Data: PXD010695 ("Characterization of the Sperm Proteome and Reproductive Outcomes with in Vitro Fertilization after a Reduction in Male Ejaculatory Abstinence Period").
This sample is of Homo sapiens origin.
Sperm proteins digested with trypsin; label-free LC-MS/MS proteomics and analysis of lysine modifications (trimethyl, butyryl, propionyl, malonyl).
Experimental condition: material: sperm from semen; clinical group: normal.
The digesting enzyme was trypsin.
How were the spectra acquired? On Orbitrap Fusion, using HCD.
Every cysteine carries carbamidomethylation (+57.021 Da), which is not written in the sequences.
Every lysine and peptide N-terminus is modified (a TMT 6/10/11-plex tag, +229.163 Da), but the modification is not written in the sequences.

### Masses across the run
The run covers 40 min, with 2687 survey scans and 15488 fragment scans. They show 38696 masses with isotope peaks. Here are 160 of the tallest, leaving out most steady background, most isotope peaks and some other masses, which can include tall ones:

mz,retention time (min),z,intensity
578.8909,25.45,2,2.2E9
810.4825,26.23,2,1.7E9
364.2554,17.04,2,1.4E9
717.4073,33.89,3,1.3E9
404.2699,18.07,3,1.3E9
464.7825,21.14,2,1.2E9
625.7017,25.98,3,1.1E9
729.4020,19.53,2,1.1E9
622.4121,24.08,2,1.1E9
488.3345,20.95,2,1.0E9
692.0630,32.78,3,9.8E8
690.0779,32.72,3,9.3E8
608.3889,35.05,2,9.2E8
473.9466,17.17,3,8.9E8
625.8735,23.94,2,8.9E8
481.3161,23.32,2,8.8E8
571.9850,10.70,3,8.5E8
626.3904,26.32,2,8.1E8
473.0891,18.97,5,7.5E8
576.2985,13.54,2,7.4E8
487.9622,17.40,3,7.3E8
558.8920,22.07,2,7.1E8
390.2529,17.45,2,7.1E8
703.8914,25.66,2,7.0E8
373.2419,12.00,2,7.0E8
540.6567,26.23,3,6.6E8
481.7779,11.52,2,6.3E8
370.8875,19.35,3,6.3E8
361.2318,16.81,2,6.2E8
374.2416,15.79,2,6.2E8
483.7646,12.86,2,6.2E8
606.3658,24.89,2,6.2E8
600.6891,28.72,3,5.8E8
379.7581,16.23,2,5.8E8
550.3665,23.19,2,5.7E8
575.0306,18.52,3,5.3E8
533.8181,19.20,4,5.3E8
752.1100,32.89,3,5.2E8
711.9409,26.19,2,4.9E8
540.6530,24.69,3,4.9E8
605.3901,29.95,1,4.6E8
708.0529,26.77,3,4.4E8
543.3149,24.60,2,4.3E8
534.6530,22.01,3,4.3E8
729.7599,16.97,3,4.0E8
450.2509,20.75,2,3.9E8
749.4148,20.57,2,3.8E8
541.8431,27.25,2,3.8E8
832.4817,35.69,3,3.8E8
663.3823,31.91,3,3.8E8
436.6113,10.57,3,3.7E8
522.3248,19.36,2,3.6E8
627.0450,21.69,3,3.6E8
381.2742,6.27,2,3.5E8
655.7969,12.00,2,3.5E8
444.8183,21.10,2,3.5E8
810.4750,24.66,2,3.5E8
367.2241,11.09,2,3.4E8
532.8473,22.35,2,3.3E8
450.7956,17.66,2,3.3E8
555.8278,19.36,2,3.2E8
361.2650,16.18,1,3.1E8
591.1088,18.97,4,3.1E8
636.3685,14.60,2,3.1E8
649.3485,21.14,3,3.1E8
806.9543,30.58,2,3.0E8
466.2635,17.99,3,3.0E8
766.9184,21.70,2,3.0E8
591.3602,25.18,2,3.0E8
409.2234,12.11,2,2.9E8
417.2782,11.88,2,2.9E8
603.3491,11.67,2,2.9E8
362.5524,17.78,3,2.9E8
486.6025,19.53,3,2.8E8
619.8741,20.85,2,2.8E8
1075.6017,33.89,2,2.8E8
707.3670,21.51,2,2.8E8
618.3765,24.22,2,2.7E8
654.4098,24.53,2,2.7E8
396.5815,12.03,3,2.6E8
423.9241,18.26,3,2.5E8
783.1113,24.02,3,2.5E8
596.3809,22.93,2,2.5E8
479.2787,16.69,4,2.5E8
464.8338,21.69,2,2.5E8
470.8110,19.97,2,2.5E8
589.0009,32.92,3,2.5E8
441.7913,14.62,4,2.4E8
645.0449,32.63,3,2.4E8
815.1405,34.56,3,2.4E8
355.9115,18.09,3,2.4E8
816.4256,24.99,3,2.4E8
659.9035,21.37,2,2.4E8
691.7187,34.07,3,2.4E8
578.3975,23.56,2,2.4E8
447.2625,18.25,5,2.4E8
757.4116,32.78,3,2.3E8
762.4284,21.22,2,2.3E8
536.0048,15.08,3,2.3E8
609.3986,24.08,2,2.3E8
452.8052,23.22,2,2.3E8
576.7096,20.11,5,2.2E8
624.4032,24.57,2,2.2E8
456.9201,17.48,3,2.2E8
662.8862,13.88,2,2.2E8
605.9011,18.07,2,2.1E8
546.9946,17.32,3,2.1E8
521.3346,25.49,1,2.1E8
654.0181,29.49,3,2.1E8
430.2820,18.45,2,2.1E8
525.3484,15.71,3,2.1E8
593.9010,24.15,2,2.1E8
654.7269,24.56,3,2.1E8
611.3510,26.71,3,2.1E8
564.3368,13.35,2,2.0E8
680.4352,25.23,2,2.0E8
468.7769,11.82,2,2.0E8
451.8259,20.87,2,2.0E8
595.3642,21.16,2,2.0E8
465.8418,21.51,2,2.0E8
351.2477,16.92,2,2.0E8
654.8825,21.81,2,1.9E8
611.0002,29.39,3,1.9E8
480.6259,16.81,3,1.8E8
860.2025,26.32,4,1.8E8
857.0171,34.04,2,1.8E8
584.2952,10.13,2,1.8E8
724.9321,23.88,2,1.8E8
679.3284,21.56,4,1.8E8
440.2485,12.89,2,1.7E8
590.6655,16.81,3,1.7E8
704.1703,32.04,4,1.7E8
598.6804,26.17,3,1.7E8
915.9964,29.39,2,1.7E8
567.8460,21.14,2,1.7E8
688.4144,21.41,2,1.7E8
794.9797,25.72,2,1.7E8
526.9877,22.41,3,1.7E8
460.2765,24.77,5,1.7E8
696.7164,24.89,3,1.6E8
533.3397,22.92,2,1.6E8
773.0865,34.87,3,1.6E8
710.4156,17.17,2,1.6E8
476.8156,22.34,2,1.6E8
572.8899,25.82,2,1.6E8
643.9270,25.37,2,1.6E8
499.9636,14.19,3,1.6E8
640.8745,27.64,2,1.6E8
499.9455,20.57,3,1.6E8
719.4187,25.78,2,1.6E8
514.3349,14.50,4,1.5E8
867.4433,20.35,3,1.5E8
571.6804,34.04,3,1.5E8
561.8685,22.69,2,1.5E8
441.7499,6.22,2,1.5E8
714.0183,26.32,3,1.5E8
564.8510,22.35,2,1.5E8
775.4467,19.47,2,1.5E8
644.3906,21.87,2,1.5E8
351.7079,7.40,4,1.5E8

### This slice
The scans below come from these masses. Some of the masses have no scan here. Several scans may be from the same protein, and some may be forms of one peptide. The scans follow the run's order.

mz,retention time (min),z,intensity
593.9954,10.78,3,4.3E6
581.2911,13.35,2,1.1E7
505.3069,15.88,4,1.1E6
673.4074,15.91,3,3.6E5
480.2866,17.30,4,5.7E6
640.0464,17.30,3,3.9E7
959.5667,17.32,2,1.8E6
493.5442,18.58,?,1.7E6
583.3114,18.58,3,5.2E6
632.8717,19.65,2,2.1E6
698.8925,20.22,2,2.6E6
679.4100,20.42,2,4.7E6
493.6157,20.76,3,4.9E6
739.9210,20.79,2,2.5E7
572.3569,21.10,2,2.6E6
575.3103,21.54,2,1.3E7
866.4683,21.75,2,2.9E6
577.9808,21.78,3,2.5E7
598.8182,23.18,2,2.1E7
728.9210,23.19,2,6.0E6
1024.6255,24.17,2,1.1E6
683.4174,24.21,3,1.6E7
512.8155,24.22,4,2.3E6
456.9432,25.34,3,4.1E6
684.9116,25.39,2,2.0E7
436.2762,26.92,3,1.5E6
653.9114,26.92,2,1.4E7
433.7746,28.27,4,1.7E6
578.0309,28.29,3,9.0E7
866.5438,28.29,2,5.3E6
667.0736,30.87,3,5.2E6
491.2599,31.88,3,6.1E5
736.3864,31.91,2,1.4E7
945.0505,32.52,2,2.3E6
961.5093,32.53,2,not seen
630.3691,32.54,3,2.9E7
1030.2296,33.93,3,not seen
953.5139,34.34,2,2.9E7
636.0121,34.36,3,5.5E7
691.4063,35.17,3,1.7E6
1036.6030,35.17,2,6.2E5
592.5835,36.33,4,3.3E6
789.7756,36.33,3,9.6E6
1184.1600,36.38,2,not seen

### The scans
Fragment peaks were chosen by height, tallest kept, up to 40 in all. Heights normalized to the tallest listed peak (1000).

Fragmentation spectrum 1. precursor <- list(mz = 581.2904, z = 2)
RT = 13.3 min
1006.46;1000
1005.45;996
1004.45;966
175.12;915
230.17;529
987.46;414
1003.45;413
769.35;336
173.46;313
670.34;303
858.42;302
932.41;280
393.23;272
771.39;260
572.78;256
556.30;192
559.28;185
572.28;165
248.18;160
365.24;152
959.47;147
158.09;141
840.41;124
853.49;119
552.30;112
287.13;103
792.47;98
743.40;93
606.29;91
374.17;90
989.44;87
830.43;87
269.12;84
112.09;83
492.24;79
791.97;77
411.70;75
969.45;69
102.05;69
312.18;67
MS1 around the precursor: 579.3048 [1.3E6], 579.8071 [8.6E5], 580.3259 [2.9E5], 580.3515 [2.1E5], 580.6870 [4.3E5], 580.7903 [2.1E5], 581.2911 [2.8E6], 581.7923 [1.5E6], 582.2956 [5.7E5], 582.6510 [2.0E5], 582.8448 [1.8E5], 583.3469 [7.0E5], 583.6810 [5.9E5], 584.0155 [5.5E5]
Shortlist: {"YYNTSER": "99%"}
Labelled peaks: 175.12 (y1+) | 230.17 (cleaved tag) | 987.46 (b6+) | 769.35 (y6+) | 670.34 (b3+) | 858.42 (b5+) | 393.23 (b1+) | 771.39 (b4+) | 572.78 (precursor-NH3++) | 556.30 (b2+) | 572.28 (precursor-H2O++) | 365.24 (a1+) | 959.47 (a6+) | 158.09 (y1-NH3+) | 840.41 (b5-H2O+) | 287.13 (y2-NH3+) | 743.40 (a4+) | 606.29 (y5+) | 374.17 (y3-NH3+) | 830.43 (a5+) | 112.09 (immonium R-NH3) | 492.24 (y4+) | 969.45 (b6-H2O+) | 102.05 (immonium E)

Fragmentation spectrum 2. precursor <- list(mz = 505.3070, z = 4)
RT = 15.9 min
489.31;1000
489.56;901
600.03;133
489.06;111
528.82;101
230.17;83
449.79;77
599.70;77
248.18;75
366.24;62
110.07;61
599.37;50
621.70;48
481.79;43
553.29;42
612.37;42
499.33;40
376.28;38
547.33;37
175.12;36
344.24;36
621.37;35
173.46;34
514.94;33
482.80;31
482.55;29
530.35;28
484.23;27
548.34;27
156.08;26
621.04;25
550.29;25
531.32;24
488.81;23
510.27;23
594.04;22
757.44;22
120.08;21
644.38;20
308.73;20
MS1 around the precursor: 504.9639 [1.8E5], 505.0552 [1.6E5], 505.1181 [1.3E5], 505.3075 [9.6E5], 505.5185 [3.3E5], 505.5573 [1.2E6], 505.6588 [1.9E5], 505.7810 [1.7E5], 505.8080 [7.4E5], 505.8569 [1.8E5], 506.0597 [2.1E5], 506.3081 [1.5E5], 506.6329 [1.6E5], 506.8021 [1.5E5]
Shortlist: {"M[Oxidation]KLDVPEQAKR": "90%"}
Labelled peaks: 489.31 (precursor-CH4SO++++) | 489.56 (precursor-CH4SO++++ isotope) | 528.82 (y7++) | 230.17 (cleaved tag) | 366.24 (y4++) | 481.79 (b4++) | 175.12 (y1+) | 644.38 (b7++)

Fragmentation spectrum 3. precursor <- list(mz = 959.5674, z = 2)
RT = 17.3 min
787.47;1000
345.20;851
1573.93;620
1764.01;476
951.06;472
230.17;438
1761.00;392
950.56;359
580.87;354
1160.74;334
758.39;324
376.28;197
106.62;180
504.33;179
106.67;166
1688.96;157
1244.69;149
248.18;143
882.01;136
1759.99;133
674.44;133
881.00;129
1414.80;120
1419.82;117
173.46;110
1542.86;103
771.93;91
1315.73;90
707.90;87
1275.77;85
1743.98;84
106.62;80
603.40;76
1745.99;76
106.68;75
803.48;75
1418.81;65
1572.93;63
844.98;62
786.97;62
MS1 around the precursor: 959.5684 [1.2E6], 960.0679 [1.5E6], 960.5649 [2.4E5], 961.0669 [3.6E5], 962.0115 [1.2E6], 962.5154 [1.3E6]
Shortlist: {"N[Deamidated]GQIDKEAVQK": "99%"}
Labelled peaks: 787.47 (y10++) | 345.20 (b1+) | 1573.93 (y10+) | 951.06 (precursor-NH3++) | 230.17 (cleaved tag) | 950.56 (precursor-H2O++) | 580.87 (y6++) | 1160.74 (y6+) | 758.39 (b5+) | 376.28 (y1+) | 504.33 (y2+) | 1244.69 (b7+) | 674.44 (y4+) | 1414.80 (b9+) | 1542.86 (b10+) | 771.93 (b10++) | 1315.73 (b8+) | 707.90 (b9++) | 1275.77 (y7+) | 603.40 (y3+) | 803.48 (y5+)

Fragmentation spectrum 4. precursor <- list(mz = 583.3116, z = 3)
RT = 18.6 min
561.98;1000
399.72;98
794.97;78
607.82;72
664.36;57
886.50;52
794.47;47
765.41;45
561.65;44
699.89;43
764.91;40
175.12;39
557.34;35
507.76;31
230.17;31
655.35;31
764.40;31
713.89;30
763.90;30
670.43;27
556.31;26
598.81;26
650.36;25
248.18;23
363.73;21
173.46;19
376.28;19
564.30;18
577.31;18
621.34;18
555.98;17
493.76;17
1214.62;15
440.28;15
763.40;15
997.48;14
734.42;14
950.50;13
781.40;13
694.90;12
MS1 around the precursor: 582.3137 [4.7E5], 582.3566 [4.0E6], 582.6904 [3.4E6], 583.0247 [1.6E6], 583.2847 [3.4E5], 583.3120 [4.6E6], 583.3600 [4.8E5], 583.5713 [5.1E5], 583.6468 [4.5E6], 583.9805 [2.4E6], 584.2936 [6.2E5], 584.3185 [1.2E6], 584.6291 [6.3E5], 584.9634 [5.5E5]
Shortlist: {"ARPEDSELSIVM[Oxidation]R": "99%"}
Labelled peaks: 561.98 (precursor-CH4SO+++) | 399.72 (b5++) | 607.82 (b9++) | 664.36 (b10++) | 886.50 (y8-CH4SO+) | 175.12 (y1+) | 557.34 (y5-CH4SO+) | 507.76 (b7++) | 230.17 (cleaved tag) | 655.35 (b10-H2O++) | 713.89 (b11++) | 670.43 (y6-CH4SO+) | 598.81 (b9-H2O++) | 564.30 (b8++) | 577.31 (precursor-H2O+++) | 621.34 (y5+) | 1214.62 (b9+) | 440.28 (b2-NH3+) | 997.48 (b7-NH3+) | 734.42 (y6+) | 950.50 (y8+) | 781.40 (b5-NH3+)

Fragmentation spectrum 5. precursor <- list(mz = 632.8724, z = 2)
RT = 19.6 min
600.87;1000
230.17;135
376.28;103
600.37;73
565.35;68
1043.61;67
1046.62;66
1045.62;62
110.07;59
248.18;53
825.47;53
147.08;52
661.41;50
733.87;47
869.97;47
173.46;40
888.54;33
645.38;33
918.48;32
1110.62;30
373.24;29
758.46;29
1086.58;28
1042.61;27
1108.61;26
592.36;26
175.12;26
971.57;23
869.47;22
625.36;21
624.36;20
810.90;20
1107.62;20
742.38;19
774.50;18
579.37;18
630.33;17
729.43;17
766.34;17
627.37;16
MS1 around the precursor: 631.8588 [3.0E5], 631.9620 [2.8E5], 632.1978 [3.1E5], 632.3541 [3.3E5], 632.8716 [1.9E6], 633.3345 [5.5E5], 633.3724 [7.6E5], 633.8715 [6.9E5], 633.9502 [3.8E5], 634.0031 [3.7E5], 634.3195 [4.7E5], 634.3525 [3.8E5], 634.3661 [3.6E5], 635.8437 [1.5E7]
Shortlist: {"M[Oxidation]NIGLDK": "75%", "M[Oxidation]GIGGLDK": "10%", "none of these": "15%"}
Labelled peaks (best match): 600.87 (precursor-CH4SO++) | 230.17 (cleaved tag) | 376.28 (y1+) | 825.47 (b6-CH4SO+) | 661.41 (y4+) | 888.54 (y6+) | 624.36 (precursor-NH3++) | 774.50 (y5+)

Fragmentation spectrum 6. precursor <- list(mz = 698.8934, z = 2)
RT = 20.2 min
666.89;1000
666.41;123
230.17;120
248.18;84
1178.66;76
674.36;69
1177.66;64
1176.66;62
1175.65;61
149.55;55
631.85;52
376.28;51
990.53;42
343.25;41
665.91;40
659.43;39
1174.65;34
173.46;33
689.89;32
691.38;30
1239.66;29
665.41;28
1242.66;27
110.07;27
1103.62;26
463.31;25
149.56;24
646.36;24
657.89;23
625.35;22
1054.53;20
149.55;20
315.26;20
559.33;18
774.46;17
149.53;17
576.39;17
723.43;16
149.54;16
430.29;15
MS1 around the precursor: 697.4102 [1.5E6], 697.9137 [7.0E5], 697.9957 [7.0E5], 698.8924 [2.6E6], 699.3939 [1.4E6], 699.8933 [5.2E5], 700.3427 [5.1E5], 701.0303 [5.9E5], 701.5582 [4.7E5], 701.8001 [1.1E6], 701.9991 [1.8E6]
Shortlist: {"LSEDM[Oxidation]LSK": "90%"}
Labelled peaks: 666.89 (precursor-CH4SO++) | 230.17 (cleaved tag) | 674.36 (b4+) | 376.28 (y1+) | 990.53 (y7-CH4SO+) | 343.25 (b1+) | 659.43 (y4-CH4SO+) | 689.89 (precursor-H2O++) | 463.31 (y2+) | 646.36 (a4+) | 1054.53 (y7+) | 315.26 (a1+) | 559.33 (b3+) | 774.46 (y5-CH4SO+) | 576.39 (y3+) | 723.43 (y4+) | 430.29 (b2+)

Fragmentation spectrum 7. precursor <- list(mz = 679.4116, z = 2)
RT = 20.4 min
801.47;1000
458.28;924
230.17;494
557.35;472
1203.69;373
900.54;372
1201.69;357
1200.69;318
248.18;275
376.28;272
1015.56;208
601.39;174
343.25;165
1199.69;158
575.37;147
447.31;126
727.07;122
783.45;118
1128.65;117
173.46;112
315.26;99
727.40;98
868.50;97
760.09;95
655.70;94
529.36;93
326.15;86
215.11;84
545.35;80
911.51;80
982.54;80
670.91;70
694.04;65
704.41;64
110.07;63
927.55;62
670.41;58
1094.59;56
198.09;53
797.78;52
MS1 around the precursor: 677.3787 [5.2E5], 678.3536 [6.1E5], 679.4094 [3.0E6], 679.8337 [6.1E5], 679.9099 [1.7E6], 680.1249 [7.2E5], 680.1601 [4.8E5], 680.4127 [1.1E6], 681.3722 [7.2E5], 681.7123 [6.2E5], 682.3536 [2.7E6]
Shortlist: {"LDVPEQAK": "99%"}
Labelled peaks: 801.47 (y5+) | 458.28 (b2+) | 230.17 (cleaved tag) | 557.35 (b3+) | 900.54 (y6+) | 376.28 (y1+) | 1015.56 (y7+) | 343.25 (b1+) | 575.37 (y3+) | 447.31 (y2+) | 783.45 (b5+) | 315.26 (a1+) | 529.36 (a3+) | 911.51 (b6+) | 982.54 (b7+) | 670.91 (precursor-H2O++ isotope) | 704.41 (y4+) | 670.41 (precursor-H2O++)

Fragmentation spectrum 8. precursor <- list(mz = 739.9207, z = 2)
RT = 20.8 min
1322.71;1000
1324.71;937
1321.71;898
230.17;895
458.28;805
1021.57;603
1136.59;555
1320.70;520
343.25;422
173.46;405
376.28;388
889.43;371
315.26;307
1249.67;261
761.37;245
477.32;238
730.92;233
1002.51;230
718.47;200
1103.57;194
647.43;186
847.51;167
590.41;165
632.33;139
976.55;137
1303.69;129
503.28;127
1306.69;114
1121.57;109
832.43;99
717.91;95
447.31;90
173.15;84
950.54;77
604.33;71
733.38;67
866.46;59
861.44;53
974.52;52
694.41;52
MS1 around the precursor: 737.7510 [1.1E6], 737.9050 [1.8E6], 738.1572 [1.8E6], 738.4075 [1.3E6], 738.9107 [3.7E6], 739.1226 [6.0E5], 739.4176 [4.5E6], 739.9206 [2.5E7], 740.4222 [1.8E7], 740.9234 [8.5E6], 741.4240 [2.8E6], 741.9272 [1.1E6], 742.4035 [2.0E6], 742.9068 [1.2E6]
Shortlist: {"LCEEQLTK": "99%"}
Labelled peaks: 230.17 (cleaved tag) | 1136.59 (y7+) | 343.25 (b1+) | 376.28 (y1+) | 889.43 (b5+) | 315.26 (a1+) | 761.37 (b4+) | 477.32 (y2+) | 730.92 (precursor-H2O++) | 1002.51 (b6+) | 718.47 (y4+) | 1103.57 (b7+) | 847.51 (y5+) | 590.41 (y3+) | 632.33 (b3+) | 976.55 (y6+) | 503.28 (b2+) | 604.33 (a3+) | 733.38 (a4+) | 861.44 (a5+) | 974.52 (a6+)

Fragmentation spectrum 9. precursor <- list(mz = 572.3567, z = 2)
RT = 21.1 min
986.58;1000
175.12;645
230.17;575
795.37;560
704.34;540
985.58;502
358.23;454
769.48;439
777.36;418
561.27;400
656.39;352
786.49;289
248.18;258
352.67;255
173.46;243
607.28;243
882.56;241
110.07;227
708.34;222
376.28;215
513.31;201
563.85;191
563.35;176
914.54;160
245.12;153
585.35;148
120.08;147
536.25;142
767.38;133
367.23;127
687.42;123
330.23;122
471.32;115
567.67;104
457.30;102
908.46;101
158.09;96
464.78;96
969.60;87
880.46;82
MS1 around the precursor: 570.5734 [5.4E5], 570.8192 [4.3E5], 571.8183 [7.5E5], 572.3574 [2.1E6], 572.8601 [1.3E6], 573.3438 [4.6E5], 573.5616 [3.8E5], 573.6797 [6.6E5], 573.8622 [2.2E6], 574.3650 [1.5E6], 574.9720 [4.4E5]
Shortlist: {"QVQALLSR": "99%"}
Labelled peaks: 175.12 (y1+) | 230.17 (cleaved tag) | 358.23 (b1+) | 769.48 (b5+) | 656.39 (b4+) | 786.49 (y7+) | 882.56 (b6+) | 563.85 (precursor-NH3++) | 563.35 (precursor-H2O++) | 245.12 (y2-NH3+) | 585.35 (b3+) | 687.42 (y6+) | 330.23 (a1+) | 457.30 (b2+) | 158.09 (y1-NH3+) | 969.60 (b7+)

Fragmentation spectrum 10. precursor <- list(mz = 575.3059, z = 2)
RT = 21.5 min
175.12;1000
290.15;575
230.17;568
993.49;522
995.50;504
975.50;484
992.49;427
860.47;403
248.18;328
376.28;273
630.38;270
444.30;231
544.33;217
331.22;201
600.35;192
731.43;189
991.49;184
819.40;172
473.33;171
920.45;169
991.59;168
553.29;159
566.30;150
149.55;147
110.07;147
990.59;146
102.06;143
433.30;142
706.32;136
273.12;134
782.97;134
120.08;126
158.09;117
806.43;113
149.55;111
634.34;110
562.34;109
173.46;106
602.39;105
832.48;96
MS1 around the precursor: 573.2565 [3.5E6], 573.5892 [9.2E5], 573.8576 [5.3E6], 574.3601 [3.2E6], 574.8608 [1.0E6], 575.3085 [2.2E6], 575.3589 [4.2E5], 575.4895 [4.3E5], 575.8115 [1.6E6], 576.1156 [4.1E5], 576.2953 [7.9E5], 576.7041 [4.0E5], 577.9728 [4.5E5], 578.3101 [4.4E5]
Shortlist: {"TLWTEDR": "90%"}
Labelled peaks: 175.12 (y1+) | 290.15 (y2+) | 230.17 (cleaved tag) | 975.50 (b6+) | 860.47 (b5+) | 630.38 (b3+) | 444.30 (b2+) | 331.22 (b1+) | 731.43 (b4+) | 819.40 (y6+) | 566.30 (precursor-H2O++) | 102.06 (immonium E) | 706.32 (y5+) | 273.12 (y2-NH3+) | 158.09 (y1-NH3+) | 602.39 (a3+) | 832.48 (a5+)

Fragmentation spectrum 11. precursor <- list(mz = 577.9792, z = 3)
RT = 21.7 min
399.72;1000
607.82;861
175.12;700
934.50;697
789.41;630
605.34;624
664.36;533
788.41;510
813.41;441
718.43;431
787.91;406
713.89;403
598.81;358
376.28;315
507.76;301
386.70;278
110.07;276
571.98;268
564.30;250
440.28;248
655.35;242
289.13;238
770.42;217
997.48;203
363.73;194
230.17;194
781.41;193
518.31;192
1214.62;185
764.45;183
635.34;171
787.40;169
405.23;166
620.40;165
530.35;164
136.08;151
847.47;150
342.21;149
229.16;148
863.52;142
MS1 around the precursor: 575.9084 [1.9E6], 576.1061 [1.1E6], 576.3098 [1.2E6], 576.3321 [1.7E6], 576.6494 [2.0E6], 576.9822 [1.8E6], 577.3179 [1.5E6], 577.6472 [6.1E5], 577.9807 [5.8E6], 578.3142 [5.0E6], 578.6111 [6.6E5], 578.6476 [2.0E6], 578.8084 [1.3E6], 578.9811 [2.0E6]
Compared with scan 4, this peptide measures about 16.00 Da lighter. Shared peaks include scan 4's b5++, b7++, b8++, b9+, b9++, b10++, b11++ and y1+. Shifted by that mass: scan 4's y5+ to 605.34, y6+ to 718.43, y8+ to 934.50.
Shortlist: {"ARPEDSELSIVMR": "99%"}
Labelled peaks: 399.72 (b5++) | 607.82 (b9++) | 175.12 (y1+) | 934.50 (y8+) | 605.34 (y5+) | 664.36 (b10++) | 718.43 (y6+) | 713.89 (b11++) | 598.81 (b9-H2O++) | 507.76 (b7++) | 571.98 (precursor-H2O+++) | 564.30 (b8++) | 440.28 (b2-NH3+) | 655.35 (b10-H2O++) | 289.13 (y2-NH3+) | 997.48 (b7-NH3+) | 230.17 (cleaved tag) | 781.41 (b5-NH3+) | 518.31 (y4+) | 1214.62 (b9+) | 405.23 (y3+) | 847.47 (y7+) | 342.21 (b4++) | 229.16 (b2++)

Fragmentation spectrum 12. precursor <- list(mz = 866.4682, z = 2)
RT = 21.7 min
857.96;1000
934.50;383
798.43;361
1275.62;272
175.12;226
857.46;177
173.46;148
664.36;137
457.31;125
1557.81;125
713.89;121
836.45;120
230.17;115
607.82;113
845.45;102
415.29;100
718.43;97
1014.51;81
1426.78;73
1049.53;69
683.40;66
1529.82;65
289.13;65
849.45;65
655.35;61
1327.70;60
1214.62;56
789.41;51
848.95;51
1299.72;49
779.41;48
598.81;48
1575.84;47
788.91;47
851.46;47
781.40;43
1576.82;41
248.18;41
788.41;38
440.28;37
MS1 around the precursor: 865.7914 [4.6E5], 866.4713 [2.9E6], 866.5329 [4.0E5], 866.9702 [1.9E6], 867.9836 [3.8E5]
The same neutral mass as scan 11, at another charge and at about the same time. Shared peaks include that scan's b9+, b9++, b10++, b11++, y1+, y6+ and y8+.
Shortlist: {"ARPEDSELSIVMR": "99%"}
Labelled peaks: 857.96 (precursor-NH3++) | 934.50 (y8+) | 798.43 (b5+) | 1275.62 (y11+) | 175.12 (y1+) | 857.46 (precursor-H2O++) | 664.36 (b10++) | 457.31 (b2+) | 1557.81 (b12+) | 713.89 (b11++) | 230.17 (cleaved tag) | 607.82 (b9++) | 718.43 (y6+) | 1014.51 (b7+) | 1426.78 (b11+) | 1049.53 (y9+) | 683.40 (b4+) | 1529.82 (a12+) | 289.13 (y2-NH3+) | 655.35 (b10-H2O++) | 1327.70 (b10+) | 1214.62 (b9+) | 1299.72 (a10+) | 779.41 (b12++) | 598.81 (b9-H2O++) | 781.40 (b5-NH3+) | 440.28 (b2-NH3+)

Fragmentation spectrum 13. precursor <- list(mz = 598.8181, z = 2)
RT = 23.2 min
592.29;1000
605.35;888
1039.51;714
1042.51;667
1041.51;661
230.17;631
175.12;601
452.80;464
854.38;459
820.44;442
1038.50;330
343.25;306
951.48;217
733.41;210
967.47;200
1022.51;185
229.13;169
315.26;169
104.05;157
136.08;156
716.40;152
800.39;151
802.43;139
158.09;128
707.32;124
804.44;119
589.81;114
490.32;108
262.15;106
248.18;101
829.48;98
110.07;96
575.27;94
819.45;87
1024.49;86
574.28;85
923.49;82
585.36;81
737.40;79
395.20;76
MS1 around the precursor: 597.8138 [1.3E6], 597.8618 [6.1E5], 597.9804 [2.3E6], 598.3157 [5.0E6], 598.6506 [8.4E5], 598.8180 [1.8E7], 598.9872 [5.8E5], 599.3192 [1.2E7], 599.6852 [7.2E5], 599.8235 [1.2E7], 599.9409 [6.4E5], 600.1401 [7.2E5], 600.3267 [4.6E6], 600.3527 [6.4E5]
Shortlist: {"LFDQSMAR": "99%"}
Labelled peaks: 592.29 (y5+) | 605.35 (b3+) | 230.17 (cleaved tag) | 175.12 (y1+) | 854.38 (y7+) | 820.44 (b5+) | 343.25 (b1+) | 951.48 (b6+) | 733.41 (b4+) | 229.13 (y2-NH3+) | 315.26 (a1+) | 104.05 (immonium M) | 802.43 (b5-H2O+) | 158.09 (y1-NH3+) | 707.32 (y6+) | 589.81 (precursor-H2O++) | 490.32 (b2+) | 574.28 (y5-H2O+) | 923.49 (a6+)

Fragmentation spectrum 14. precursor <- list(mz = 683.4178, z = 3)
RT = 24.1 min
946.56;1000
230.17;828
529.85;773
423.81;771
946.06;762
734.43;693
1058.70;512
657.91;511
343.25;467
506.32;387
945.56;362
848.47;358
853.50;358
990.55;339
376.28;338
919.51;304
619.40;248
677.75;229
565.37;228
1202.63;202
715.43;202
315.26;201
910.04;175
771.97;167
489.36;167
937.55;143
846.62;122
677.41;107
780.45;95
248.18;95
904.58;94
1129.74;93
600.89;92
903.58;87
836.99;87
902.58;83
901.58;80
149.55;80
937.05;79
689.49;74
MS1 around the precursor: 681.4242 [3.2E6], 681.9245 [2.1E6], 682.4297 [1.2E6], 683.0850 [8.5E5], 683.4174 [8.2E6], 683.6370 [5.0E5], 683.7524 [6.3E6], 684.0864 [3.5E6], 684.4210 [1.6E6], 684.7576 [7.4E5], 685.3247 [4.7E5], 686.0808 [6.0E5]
Shortlist: {"LYIDNAAPDKLK": "99%"}
Labelled peaks: 230.17 (cleaved tag) | 529.85 (y5++) | 423.81 (y3++) | 734.43 (b4+) | 1058.70 (y5+) | 657.91 (y8++) | 343.25 (b1+) | 506.32 (b2+) | 848.47 (b5+) | 853.50 (y11++) | 990.55 (b7+) | 376.28 (y1+) | 919.51 (b6+) | 619.40 (b3+) | 677.75 (precursor-NH3+++) | 565.37 (y6++) | 1202.63 (b9+) | 715.43 (y9++) | 315.26 (a1+) | 771.97 (y10++) | 489.36 (y2+) | 846.62 (y3+) | 677.41 (precursor-H2O+++) | 780.45 (b10++) | 1129.74 (y6+) | 600.89 (y7++) | 836.99 (b11++)

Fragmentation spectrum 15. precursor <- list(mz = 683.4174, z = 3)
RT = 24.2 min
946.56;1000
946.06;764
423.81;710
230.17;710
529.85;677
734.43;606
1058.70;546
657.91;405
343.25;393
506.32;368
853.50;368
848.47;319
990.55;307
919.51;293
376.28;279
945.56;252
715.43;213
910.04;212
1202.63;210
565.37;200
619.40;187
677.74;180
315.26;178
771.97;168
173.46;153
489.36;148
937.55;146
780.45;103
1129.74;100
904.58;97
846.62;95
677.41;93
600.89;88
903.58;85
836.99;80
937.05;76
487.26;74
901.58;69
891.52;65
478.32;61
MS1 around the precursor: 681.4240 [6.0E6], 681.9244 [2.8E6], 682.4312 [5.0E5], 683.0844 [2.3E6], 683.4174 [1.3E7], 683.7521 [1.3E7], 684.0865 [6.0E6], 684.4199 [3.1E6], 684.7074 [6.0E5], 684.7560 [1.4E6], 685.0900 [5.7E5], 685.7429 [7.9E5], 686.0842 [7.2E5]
Same precursor as scan 14 and at about the same time. Recurring here: that scan's y5++, y6+, y6++, y7++, y8++, y9++, y10++ and y11++.
Shortlist: {"LYIDNAAPDKLK": "99%"}
Labelled peaks: 423.81 (y3++) | 230.17 (cleaved tag) | 529.85 (y5++) | 734.43 (b4+) | 1058.70 (y5+) | 657.91 (y8++) | 343.25 (b1+) | 506.32 (b2+) | 853.50 (y11++) | 848.47 (b5+) | 990.55 (b7+) | 919.51 (b6+) | 376.28 (y1+) | 715.43 (y9++) | 1202.63 (b9+) | 565.37 (y6++) | 619.40 (b3+) | 677.74 (precursor-NH3+++) | 315.26 (a1+) | 771.97 (y10++) | 489.36 (y2+) | 780.45 (b10++) | 1129.74 (y6+) | 846.62 (y3+) | 677.41 (precursor-H2O+++) | 600.89 (y7++) | 836.99 (b11++) | 891.52 (a6+) | 478.32 (a2+)

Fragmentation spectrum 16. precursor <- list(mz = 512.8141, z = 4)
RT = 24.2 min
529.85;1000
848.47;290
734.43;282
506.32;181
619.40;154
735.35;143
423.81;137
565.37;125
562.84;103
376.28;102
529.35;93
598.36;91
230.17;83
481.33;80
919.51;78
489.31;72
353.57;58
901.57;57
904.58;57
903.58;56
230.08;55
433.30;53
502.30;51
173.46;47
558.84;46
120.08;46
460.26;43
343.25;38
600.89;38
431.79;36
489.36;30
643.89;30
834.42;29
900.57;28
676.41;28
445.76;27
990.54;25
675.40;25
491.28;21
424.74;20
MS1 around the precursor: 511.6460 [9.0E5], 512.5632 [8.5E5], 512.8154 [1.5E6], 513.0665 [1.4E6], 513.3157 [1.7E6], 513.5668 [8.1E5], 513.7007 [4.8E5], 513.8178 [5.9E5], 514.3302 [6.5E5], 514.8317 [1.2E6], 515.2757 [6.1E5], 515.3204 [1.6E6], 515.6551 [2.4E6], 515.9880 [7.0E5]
Same neutral mass as scan 15, in a different charge state and at about the same time. Recurring here: that scan's b6+, b7+, y1+, y2+, y3++, y5++, y6++ and y7++.
Shortlist: {"LYIDNAAPDKLK": "99%"}
Labelled peaks: 529.85 (y5++) | 848.47 (b5+) | 734.43 (b4+) | 506.32 (b2+) | 619.40 (b3+) | 423.81 (y3++) | 565.37 (y6++) | 376.28 (y1+) | 230.17 (cleaved tag) | 481.33 (y4++) | 919.51 (b6+) | 353.57 (y5+++) | 230.08 (internal DN) | 343.25 (b1+) | 600.89 (y7++) | 489.36 (y2+) | 990.54 (b7+)

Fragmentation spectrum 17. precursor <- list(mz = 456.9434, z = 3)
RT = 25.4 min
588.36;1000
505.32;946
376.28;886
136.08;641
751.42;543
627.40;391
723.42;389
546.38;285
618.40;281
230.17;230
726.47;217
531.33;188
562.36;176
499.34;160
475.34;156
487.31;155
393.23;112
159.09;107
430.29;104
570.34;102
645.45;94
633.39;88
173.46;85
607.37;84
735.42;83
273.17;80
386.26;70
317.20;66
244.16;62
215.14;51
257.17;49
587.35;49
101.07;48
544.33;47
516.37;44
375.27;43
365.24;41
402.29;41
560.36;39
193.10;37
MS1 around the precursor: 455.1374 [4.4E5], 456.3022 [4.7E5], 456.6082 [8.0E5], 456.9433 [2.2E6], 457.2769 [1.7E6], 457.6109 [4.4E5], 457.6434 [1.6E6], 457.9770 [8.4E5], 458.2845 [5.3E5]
Shortlist: {"SLTGYLEK": "99%"}
Labelled peaks: 588.36 (b4+) | 505.32 (y2+) | 376.28 (y1+) | 136.08 (immonium Y) | 751.42 (b5+) | 723.42 (a5+) | 618.40 (y3+) | 230.17 (cleaved tag) | 531.33 (b3+) | 487.31 (y2-H2O+) | 430.29 (b2+) | 570.34 (b4-H2O+) | 317.20 (b1+) | 244.16 (y2-H2O++) | 215.14 (internal LT) | 402.29 (a2+) | 560.36 (a4+)
Probably mixed in: VGLQVVAVK (3+, m/z 457.64): 386.26 (b2+) | 475.34 (y2+) | 499.34 (b3+) | 546.38 (y3+) | 627.40 (b4+) | 645.45 (y4+) | 726.47 (b5+)

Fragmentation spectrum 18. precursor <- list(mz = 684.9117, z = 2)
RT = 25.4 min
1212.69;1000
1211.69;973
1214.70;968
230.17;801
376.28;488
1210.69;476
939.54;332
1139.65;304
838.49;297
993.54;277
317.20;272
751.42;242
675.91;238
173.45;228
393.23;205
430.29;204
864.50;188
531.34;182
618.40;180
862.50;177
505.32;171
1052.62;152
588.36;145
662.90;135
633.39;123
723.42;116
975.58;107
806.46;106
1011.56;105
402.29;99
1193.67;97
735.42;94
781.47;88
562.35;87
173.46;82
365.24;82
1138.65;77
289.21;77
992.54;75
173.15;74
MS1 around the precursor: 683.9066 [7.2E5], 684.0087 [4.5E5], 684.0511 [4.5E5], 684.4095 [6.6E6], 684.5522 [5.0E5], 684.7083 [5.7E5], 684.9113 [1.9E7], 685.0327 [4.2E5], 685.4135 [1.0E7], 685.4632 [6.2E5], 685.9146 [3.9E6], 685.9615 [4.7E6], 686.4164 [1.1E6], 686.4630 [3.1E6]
Same neutral mass as scan 17, at another charge and at about the same time. The peaks in common include scan 17's b1+, b2+, b3+, b4+, b5+, y1+, y2+ and y3+.
Shortlist: {"SLTGYLEK": "99%"}
Labelled peaks: 230.17 (cleaved tag) | 376.28 (y1+) | 939.54 (y6+) | 838.49 (y5+) | 993.54 (b7+) | 317.20 (b1+) | 751.42 (b5+) | 675.91 (precursor-H2O++) | 430.29 (b2+) | 864.50 (b6+) | 531.34 (b3+) | 618.40 (y3+) | 505.32 (y2+) | 1052.62 (y7+) | 588.36 (b4+) | 723.42 (a5+) | 402.29 (a2+) | 781.47 (y4+) | 289.21 (a1+)

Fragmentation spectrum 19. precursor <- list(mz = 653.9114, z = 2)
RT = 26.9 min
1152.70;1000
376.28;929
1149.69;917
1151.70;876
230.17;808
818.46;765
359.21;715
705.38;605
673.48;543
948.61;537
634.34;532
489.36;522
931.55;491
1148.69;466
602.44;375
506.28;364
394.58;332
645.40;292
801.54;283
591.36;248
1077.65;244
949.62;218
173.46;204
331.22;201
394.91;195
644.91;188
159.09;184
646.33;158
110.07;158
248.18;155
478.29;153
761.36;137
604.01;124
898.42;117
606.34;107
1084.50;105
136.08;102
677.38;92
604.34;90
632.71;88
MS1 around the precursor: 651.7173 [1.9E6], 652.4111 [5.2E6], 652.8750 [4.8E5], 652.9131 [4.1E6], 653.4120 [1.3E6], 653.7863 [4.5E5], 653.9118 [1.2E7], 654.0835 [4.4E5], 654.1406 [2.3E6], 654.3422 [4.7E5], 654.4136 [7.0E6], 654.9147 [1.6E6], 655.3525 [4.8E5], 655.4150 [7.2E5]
Shortlist: {"EFQALIK": "98%"}
Labelled peaks: 376.28 (y1+) | 230.17 (cleaved tag) | 818.46 (b5+) | 359.21 (b1+) | 705.38 (b4+) | 673.48 (y4+) | 948.61 (y6+) | 634.34 (b3+) | 489.36 (y2+) | 931.55 (b6+) | 602.44 (y3+) | 506.28 (b2+) | 645.40 (precursor-NH3++) | 801.54 (y5+) | 331.22 (a1+) | 644.91 (precursor-H2O++) | 478.29 (a2+) | 606.34 (a3+) | 677.38 (a4+)

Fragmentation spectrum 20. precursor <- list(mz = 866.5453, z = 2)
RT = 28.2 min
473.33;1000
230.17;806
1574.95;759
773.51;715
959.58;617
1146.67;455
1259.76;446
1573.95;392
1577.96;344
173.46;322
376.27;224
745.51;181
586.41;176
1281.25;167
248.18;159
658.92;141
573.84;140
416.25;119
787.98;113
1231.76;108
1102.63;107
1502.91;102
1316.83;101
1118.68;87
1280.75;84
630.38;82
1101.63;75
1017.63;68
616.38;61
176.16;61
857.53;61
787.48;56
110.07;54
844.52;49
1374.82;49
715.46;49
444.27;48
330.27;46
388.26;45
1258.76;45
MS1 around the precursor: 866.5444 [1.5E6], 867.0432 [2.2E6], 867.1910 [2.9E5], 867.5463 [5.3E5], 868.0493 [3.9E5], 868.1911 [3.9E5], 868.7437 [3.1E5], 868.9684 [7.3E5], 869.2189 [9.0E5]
Shortlist: {"WKPFEIPK": "99%"}
Labelled peaks: 473.33 (y2+) | 230.17 (cleaved tag) | 773.51 (b2+) | 959.58 (y6+) | 1146.67 (b5+) | 1259.76 (b6+) | 376.27 (y1+) | 745.51 (a2+) | 586.41 (y3+) | 658.92 (y7++) | 573.84 (b5++) | 416.25 (b1+) | 1231.76 (a6+) | 1316.83 (y7+) | 1118.68 (a5+) | 630.38 (b6++) | 1017.63 (b4+) | 857.53 (precursor-H2O++) | 844.52 (y5-H2O+) | 715.46 (y4+) | 388.26 (a1+)

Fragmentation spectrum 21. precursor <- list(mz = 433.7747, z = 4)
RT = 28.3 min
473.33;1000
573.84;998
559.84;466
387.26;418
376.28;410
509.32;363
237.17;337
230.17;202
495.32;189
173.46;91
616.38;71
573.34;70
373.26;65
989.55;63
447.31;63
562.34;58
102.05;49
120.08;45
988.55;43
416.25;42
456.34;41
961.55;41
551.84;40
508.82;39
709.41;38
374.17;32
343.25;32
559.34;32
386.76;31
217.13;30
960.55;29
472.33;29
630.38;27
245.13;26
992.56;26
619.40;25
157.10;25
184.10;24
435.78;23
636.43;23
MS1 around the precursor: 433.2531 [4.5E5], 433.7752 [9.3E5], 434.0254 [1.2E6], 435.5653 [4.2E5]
Same neutral mass as scan 20, in a different charge state and at about the same time. Shared peaks include scan 20's b1+, b5++, b6++, y1+ and y2+.
Shortlist: {"WKPFEIPK": "99%"}
Labelled peaks: 473.33 (y2+) | 573.84 (b5++) | 387.26 (b2++) | 376.28 (y1+) | 509.32 (b4++) | 237.17 (y2++) | 230.17 (cleaved tag) | 102.05 (immonium E) | 120.08 (immonium F) | 416.25 (b1+) | 374.17 (internal PFE) | 217.13 (internal PF-CO) | 630.38 (b6++) | 245.13 (internal PF) | 435.78 (b3++)

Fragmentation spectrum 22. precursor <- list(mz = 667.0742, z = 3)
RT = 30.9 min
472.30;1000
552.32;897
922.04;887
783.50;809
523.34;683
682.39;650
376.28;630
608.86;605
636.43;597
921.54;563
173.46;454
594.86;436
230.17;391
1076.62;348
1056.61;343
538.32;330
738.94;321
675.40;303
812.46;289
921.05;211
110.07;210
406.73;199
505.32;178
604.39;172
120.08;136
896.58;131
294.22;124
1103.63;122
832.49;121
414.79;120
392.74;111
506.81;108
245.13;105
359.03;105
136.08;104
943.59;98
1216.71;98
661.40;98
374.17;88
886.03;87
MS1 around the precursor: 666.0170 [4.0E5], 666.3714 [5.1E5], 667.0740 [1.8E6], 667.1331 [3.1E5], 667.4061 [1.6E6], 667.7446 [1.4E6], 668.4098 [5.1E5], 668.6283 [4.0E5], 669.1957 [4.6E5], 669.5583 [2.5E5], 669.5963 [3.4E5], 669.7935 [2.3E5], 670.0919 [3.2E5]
Shortlist: {"KIQDCIFLFK": "99%"}
Labelled peaks: 472.30 (b4++) | 552.32 (b5++) | 783.50 (y4+) | 523.34 (y2+) | 682.39 (b7++) | 376.28 (y1+) | 608.86 (b6++) | 636.43 (y3+) | 230.17 (cleaved tag) | 1056.61 (y6+) | 738.94 (b8++) | 812.46 (b9++) | 120.08 (immonium F) | 896.58 (y5+) | 294.22 (b1++) | 1103.63 (b5+) | 414.79 (b3++) | 943.59 (b4+) | 1216.71 (b6+) | 661.40 (precursor-NH3+++)

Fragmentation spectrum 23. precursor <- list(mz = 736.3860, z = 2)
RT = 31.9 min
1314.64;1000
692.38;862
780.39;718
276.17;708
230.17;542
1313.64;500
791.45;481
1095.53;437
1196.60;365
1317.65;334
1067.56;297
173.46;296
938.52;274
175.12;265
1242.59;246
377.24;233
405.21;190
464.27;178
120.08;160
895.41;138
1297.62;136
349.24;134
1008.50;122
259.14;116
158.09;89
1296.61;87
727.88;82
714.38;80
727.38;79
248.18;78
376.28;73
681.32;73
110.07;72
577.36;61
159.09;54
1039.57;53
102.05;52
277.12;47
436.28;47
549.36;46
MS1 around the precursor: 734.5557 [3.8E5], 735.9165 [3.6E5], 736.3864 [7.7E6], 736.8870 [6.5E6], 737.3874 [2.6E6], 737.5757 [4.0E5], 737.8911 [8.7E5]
Shortlist: {"FSIDVFEETR": "99%"}
Labelled peaks: 692.38 (b4+) | 780.39 (y6+) | 276.17 (y2+) | 230.17 (cleaved tag) | 791.45 (b5+) | 1095.53 (y9+) | 1196.60 (b8+) | 1067.56 (b7+) | 938.52 (b6+) | 175.12 (y1+) | 377.24 (b1+) | 405.21 (y3+) | 464.27 (b2+) | 120.08 (immonium F) | 895.41 (y7+) | 349.24 (a1+) | 1008.50 (y8+) | 259.14 (y2-NH3+) | 158.09 (y1-NH3+) | 727.88 (precursor-H2O++ isotope) | 727.38 (precursor-H2O++) | 681.32 (y5+) | 577.36 (b3+) | 1039.57 (a7+) | 102.05 (immonium E) | 277.12 (internal FE) | 436.28 (a2+) | 549.36 (a3+)

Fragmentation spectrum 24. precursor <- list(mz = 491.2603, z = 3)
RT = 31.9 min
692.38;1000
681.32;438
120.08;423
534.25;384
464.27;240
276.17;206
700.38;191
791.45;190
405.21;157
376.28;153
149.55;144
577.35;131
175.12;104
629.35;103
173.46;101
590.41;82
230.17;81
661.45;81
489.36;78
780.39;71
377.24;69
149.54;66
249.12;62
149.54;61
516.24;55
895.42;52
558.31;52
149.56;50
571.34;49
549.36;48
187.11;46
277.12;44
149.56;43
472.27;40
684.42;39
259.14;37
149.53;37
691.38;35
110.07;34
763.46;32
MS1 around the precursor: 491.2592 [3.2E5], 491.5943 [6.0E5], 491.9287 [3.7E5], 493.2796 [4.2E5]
Same neutral mass as scan 23, in a different charge state and at about the same time. Recurring here: scan 23's b4+, b5+, y1+, y2+, y3+, y5+, y6+ and y7+.
Shortlist: {"FSIDVFEETR": "99%"}
Labelled peaks: 692.38 (b4+) | 681.32 (y5+) | 120.08 (immonium F) | 534.25 (y4+) | 464.27 (b2+) | 276.17 (y2+) | 791.45 (b5+) | 405.21 (y3+) | 577.35 (b3+) | 175.12 (y1+) | 230.17 (cleaved tag) | 780.39 (y6+) | 377.24 (b1+) | 249.12 (internal FE-CO) | 516.24 (y4-H2O+) | 895.42 (y7+) | 549.36 (a3+) | 277.12 (internal FE) | 259.14 (y2-NH3+) | 763.46 (a5+)

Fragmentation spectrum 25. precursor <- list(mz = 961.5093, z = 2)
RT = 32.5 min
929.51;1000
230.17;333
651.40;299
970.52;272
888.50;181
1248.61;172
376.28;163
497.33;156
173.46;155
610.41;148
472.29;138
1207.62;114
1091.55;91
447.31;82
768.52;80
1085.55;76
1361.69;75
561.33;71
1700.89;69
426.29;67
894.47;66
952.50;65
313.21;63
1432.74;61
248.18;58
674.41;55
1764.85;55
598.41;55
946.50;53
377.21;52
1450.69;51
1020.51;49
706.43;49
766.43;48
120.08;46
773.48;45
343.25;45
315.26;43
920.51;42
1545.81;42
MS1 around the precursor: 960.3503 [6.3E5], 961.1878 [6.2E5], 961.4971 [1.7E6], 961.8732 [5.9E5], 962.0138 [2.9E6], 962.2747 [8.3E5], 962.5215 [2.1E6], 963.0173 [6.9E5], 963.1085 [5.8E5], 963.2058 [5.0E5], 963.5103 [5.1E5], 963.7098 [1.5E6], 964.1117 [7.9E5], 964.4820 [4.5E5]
Shortlist: {"M[Oxidation]LAIYDGFDGFAK": "99%"}
Labelled peaks: 929.51 (precursor-CH4SO++) | 230.17 (cleaved tag) | 651.40 (y4+) | 970.52 (y7+) | 888.50 (b6-CH4SO+) | 1248.61 (y9+) | 376.28 (y1+) | 497.33 (b3-CH4SO+) | 610.41 (b4-CH4SO+) | 1207.62 (b9-CH4SO+) | 447.31 (y2+) | 1085.55 (y8+) | 1361.69 (y10+) | 561.33 (b3+) | 426.29 (b2-CH4SO+) | 952.50 (b6+) | 1432.74 (y11+) | 674.41 (b4+) | 377.21 (b1+) | 766.43 (y5+) | 120.08 (immonium F) | 773.48 (b5-CH4SO+) | 1545.81 (y12+)

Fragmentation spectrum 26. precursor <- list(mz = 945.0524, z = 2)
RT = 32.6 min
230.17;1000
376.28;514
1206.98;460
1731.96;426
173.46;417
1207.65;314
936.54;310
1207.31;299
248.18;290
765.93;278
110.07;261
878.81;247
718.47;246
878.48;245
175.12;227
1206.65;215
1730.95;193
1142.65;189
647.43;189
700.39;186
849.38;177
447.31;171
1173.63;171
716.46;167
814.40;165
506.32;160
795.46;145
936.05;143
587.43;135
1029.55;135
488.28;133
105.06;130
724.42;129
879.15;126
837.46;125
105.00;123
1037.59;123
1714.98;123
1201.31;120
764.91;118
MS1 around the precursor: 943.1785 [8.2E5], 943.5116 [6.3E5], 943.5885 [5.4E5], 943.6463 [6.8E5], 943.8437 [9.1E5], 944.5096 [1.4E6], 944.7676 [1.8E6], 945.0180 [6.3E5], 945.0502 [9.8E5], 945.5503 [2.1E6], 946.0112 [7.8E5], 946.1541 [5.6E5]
Shortlist: {"KEWSGLLEELAR": "90%"}
Labelled peaks: 230.17 (cleaved tag) | 936.54 (precursor-NH3++) | 765.93 (b9++) | 175.12 (y1+) | 1142.65 (b6-NH3+) | 1173.63 (y10+) | 716.46 (b2+) | 936.05 (precursor-H2O++) | 587.43 (b1+) | 488.28 (y4+) | 1714.98 (b11+)

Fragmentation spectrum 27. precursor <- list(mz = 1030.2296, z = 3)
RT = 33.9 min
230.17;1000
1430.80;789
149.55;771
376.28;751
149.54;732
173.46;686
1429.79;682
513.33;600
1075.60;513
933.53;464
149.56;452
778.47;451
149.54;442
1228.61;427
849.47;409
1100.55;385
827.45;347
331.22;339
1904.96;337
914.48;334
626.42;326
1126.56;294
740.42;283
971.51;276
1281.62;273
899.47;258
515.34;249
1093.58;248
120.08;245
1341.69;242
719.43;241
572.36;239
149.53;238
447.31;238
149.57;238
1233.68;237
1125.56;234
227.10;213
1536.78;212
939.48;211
Shortlist: {"FVTYSSGEQLFGLPVTDYEVLHK selected as M+1": "90%"}
Labelled peaks: 230.17 (cleaved tag) | 1430.80 (y10+ isotope) | 376.28 (y1+) | 1429.79 (y10+) | 513.33 (y2+) | 1228.61 (b9+) | 1100.55 (b8+) | 827.45 (b5+) | 914.48 (b6+) | 626.42 (y3+) | 740.42 (b4+) | 971.51 (b7+) | 120.08 (immonium F) | 1341.69 (b10+) | 1233.68 (y8+)

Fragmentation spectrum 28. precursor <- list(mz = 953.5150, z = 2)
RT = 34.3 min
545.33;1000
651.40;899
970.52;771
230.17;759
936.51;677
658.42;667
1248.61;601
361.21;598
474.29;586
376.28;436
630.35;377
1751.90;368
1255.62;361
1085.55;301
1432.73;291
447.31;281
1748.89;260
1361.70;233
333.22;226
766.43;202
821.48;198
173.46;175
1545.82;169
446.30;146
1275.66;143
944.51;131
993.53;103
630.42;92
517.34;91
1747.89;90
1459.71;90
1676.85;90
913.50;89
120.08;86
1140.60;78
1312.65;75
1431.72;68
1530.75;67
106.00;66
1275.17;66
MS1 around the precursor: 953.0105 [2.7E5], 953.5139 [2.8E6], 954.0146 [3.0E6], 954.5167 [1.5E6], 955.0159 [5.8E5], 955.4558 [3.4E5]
Relative to scan 25, the neutral mass is about 15.99 Da lighter. Shared peaks include scan 25's y4+, y5+, y7+, y8+, y9+, y10+, y11+ and y12+. Moved by the same mass: scan 25's b1+ to 361.21, b3+ to 545.33, b4+ to 658.42, b6+ to 936.51.
Shortlist: {"MLAIYDGFDGFAK": "99%"}
Labelled peaks: 545.33 (b3+) | 651.40 (y4+) | 970.52 (y7+) | 230.17 (cleaved tag) | 936.51 (b6+) | 658.42 (b4+) | 1248.61 (y9+) | 361.21 (b1+) | 474.29 (b2+) | 376.28 (y1+) | 1255.62 (b9+) | 1085.55 (y8+) | 1432.73 (y11+) | 447.31 (y2+) | 1361.70 (y10+) | 333.22 (a1+) | 766.43 (y5+) | 821.48 (b5+) | 1545.82 (y12+) | 446.30 (a2+) | 944.51 (precursor-H2O++) | 993.53 (b7+) | 630.42 (a4+) | 517.34 (a3+) | 1459.71 (b11+) | 913.50 (y6+) | 120.08 (immonium F) | 1140.60 (b8+) | 1312.65 (b10+) | 1431.72 (a11+) | 1530.75 (b12+)

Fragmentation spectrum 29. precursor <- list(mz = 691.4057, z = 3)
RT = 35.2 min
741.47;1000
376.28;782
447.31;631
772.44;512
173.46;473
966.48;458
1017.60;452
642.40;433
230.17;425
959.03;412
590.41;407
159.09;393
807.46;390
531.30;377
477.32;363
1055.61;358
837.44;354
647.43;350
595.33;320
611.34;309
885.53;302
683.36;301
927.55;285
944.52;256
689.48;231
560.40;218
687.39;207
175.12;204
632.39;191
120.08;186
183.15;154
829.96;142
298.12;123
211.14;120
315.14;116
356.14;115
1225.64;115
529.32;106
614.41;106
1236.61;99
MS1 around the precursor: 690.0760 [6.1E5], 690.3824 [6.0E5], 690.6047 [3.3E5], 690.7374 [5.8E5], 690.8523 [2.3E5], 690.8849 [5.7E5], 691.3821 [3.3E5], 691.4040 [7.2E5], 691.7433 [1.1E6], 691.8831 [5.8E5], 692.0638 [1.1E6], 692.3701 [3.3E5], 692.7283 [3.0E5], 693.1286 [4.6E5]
Shortlist: {"LEGLVWQPLCSLAK": "99%"}
Labelled peaks: 741.47 (b5+) | 376.28 (y1+) | 447.31 (y2+) | 772.44 (y11++) | 1017.60 (y7+) | 642.40 (b4+) | 230.17 (cleaved tag) | 159.09 (immonium W) | 807.46 (y5+) | 1055.61 (b7+) | 647.43 (y4+) | 927.55 (b6+) | 560.40 (y3+) | 183.15 (internal PL-CO) | 211.14 (internal PL) | 315.14 (internal WQ) | 529.32 (b3+) | 614.41 (a4+)

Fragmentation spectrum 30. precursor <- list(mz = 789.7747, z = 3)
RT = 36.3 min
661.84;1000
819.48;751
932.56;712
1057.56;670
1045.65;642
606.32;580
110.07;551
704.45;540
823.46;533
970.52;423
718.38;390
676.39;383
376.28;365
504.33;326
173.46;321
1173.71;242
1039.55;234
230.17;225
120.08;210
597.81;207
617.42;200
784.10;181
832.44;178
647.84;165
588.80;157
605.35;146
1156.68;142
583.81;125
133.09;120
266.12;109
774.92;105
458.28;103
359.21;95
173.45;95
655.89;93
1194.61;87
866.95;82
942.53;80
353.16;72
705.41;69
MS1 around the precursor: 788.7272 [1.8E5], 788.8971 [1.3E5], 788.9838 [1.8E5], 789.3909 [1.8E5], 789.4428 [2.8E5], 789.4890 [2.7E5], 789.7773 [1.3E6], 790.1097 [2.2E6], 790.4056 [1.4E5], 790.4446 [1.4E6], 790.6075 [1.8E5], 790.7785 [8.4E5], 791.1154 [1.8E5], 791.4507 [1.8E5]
Shortlist: {"EVFAFFSHQLLDSLQK": "99%"}
Labelled peaks: 661.84 (b9++) | 819.48 (y5+) | 932.56 (y6+) | 1057.56 (b7+) | 1045.65 (y7+) | 110.07 (immonium H) | 704.45 (y4+) | 823.46 (b5+) | 970.52 (b6+) | 718.38 (b10++) | 676.39 (b4+) | 376.28 (y1+) | 504.33 (y2+) | 1173.71 (y8+) | 1039.55 (b7-H2O+) | 230.17 (cleaved tag) | 120.08 (immonium F) | 597.81 (b8++) | 617.42 (y3+) | 784.10 (precursor-NH3+++) | 832.44 (b12++) | 588.80 (b8-H2O++) | 605.35 (b3+) | 1156.68 (y8-NH3+) | 266.12 (internal HQ) | 774.92 (b11++) | 458.28 (b2+) | 359.21 (b1+) | 655.89 (y9++) | 1194.61 (b8+) | 866.95 (b13-H2O++) | 942.53 (a6+) | 353.16 (internal SHQ)

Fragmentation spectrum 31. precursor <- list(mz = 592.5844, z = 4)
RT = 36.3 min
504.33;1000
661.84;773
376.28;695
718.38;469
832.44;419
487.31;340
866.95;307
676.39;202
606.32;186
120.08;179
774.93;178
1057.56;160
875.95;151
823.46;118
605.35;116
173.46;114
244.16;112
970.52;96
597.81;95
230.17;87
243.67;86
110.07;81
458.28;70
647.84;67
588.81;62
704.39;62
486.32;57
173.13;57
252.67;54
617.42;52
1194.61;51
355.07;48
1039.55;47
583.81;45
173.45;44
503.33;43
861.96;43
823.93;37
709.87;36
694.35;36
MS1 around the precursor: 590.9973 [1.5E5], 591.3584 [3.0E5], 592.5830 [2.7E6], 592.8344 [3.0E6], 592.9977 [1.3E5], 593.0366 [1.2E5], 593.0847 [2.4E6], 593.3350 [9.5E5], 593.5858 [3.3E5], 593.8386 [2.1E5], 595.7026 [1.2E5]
Same neutral mass as scan 30, at another charge and at about the same time. Recurring here: that scan's b8++, b9++, b10++, b11++, b12++, y1+, y2+ and y3+.
Shortlist: {"EVFAFFSHQLLDSLQK": "99%"}
Labelled peaks: 504.33 (y2+) | 661.84 (b9++) | 376.28 (y1+) | 718.38 (b10++) | 832.44 (b12++) | 487.31 (y2-NH3+) | 866.95 (b13-H2O++) | 676.39 (b4+) | 120.08 (immonium F) | 774.93 (b11++) | 1057.56 (b7+) | 875.95 (b13++) | 823.46 (b5+) | 605.35 (b3+) | 244.16 (y2-NH3++) | 970.52 (b6+) | 597.81 (b8++) | 230.17 (cleaved tag) | 110.07 (immonium H) | 458.28 (b2+) | 588.81 (b8-H2O++) | 486.32 (y2-H2O+) | 252.67 (y2++) | 617.42 (y3+) | 1194.61 (b8+) | 1039.55 (b7-H2O+) | 823.93 (b12-NH3++) | 709.87 (b10-NH3++)

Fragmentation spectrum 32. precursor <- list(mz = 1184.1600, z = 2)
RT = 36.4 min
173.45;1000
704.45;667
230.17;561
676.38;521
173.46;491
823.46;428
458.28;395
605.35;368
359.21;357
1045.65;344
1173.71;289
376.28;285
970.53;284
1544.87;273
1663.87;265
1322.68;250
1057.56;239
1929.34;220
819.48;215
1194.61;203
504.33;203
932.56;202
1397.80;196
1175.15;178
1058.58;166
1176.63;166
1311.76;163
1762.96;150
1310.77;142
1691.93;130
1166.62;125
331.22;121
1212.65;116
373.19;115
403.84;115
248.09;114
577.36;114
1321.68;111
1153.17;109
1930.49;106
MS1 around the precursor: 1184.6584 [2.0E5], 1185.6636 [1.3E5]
The same neutral mass as scan 31, in a different charge state and at about the same time. Shared peaks include scan 31's b3+, b4+, b5+, b6+, b7+, b8+, y1+ and y2+.
Shortlist: {"EVFAFFSHQLLDSLQK": "99%"}
Labelled peaks: 704.45 (y4+) | 230.17 (cleaved tag) | 676.38 (b4+) | 823.46 (b5+) | 458.28 (b2+) | 605.35 (b3+) | 359.21 (b1+) | 1045.65 (y7+) | 1173.71 (y8+) | 376.28 (y1+) | 970.53 (b6+) | 1544.87 (y11+) | 1663.87 (b12+) | 1322.68 (b9+) | 1057.56 (b7+) | 819.48 (y5+) | 1194.61 (b8+) | 504.33 (y2+) | 932.56 (y6+) | 1397.80 (y10+) | 1175.15 (precursor-H2O++) | 1311.76 (y9+ isotope) | 1762.96 (y13+) | 1310.77 (y9+) | 1691.93 (y12+) | 1166.62 (a8+) | 331.22 (a1+) | 577.36 (a3+)

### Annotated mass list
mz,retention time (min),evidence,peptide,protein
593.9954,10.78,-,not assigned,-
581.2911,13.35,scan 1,YYNTSER,DNAH8
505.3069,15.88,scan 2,M[Oxidation]KLDVPEQAKR,DNAH8
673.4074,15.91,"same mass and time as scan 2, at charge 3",M[Oxidation]KLDVPEQAKR,DNAH8
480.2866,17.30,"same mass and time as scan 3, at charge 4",N[Deamidated]GQIDKEAVQK,PFKP
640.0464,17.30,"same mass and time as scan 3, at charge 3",N[Deamidated]GQIDKEAVQK,PFKP
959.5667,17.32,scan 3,N[Deamidated]GQIDKEAVQK,PFKP
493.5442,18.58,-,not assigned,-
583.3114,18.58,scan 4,ARPEDSELSIVM[Oxidation]R,DNAH8
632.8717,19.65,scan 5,M[Oxidation]NIGLDK (uncertain),"DNAH8, if the peptide is right"
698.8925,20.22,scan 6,LSEDM[Oxidation]LSK,DNAH8
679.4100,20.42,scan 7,LDVPEQAK,DNAH8
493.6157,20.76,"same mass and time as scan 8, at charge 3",LCEEQLTK,DNAH8
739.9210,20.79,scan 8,LCEEQLTK,DNAH8
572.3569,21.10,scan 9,QVQALLSR,ARHGEF37
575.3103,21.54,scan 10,TLWTEDR,DNAH8
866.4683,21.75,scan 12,ARPEDSELSIVMR,DNAH8
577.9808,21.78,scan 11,ARPEDSELSIVMR,DNAH8
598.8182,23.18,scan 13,LFDQSMAR,DNAH8
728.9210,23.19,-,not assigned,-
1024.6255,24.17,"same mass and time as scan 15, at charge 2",LYIDNAAPDKLK,DNAH8
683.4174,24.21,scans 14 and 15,LYIDNAAPDKLK,DNAH8
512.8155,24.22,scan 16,LYIDNAAPDKLK,DNAH8
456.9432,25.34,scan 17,SLTGYLEK,DNAH8 (or a close relative)
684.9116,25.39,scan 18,SLTGYLEK,DNAH8 (or a close relative)
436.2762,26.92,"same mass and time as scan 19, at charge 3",EFQALIK,DNAH8 (or a close relative)
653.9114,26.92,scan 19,EFQALIK,DNAH8 (or a close relative)
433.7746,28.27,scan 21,WKPFEIPK,HGD
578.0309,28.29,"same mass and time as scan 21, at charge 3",WKPFEIPK,HGD
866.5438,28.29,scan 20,WKPFEIPK,HGD
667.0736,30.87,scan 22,KIQDCIFLFK,DNAH8
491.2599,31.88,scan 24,FSIDVFEETR,HGD
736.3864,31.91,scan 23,FSIDVFEETR,HGD
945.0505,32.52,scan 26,KEWSGLLEELAR,PFKP
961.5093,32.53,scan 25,M[Oxidation]LAIYDGFDGFAK,PFKP
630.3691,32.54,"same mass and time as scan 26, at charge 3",KEWSGLLEELAR,PFKP
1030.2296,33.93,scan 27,FVTYSSGEQLFGLPVTDYEVLHK selected as M+1,DNAH8
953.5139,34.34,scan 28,MLAIYDGFDGFAK,PFKP
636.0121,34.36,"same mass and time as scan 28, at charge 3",MLAIYDGFDGFAK,PFKP
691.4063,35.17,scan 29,LEGLVWQPLCSLAK,ARHGEF37
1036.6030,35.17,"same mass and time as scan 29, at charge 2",LEGLVWQPLCSLAK,ARHGEF37
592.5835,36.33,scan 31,EVFAFFSHQLLDSLQK,DNAH8
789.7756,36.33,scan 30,EVFAFFSHQLLDSLQK,DNAH8
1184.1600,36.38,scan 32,EVFAFFSHQLLDSLQK,DNAH8

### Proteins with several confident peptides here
- Scans 1, 2, 4, 6, 7, 8, 10, 11, 12, 13, 14, 15, 16, 17, 18, 19, 22, 27, 30, 31 and 32: 14 peptides of Dynein axonemal heavy chain 8 (DNAH8, Q96JB1). These scans cover residues 4-15, 275-281, 320-329, 618-628, 837-852, 1012-1018, 1248-1270, 1568-1575, 2006-2013, 2037-2049, 3715-3722, 3779-3785 and 4224-4231 of its 4490 residues. 2 of the peptides could also come from a close relative. Scan 5 may belong here too.
- Scans 3, 25, 26 and 28: 3 peptides of ATP-dependent 6-phosphofructokinase, platelet type (PFKP, Q01813). These scans cover residues 139-161 and 443-455 of its 784 residues.
- Scans 9 and 29: 2 peptides of Rho guanine nucleotide exchange factor 37 (ARHGEF37, A1IGU5). These scans cover residues 339-352 and 497-504 of its 675 residues.
- Scans 20, 21, 23 and 24: 2 peptides of Homogentisate 1,2-dioxygenase (HGD, Q93099). These scans cover residues 97-104 and 188-197 of its 445 residues.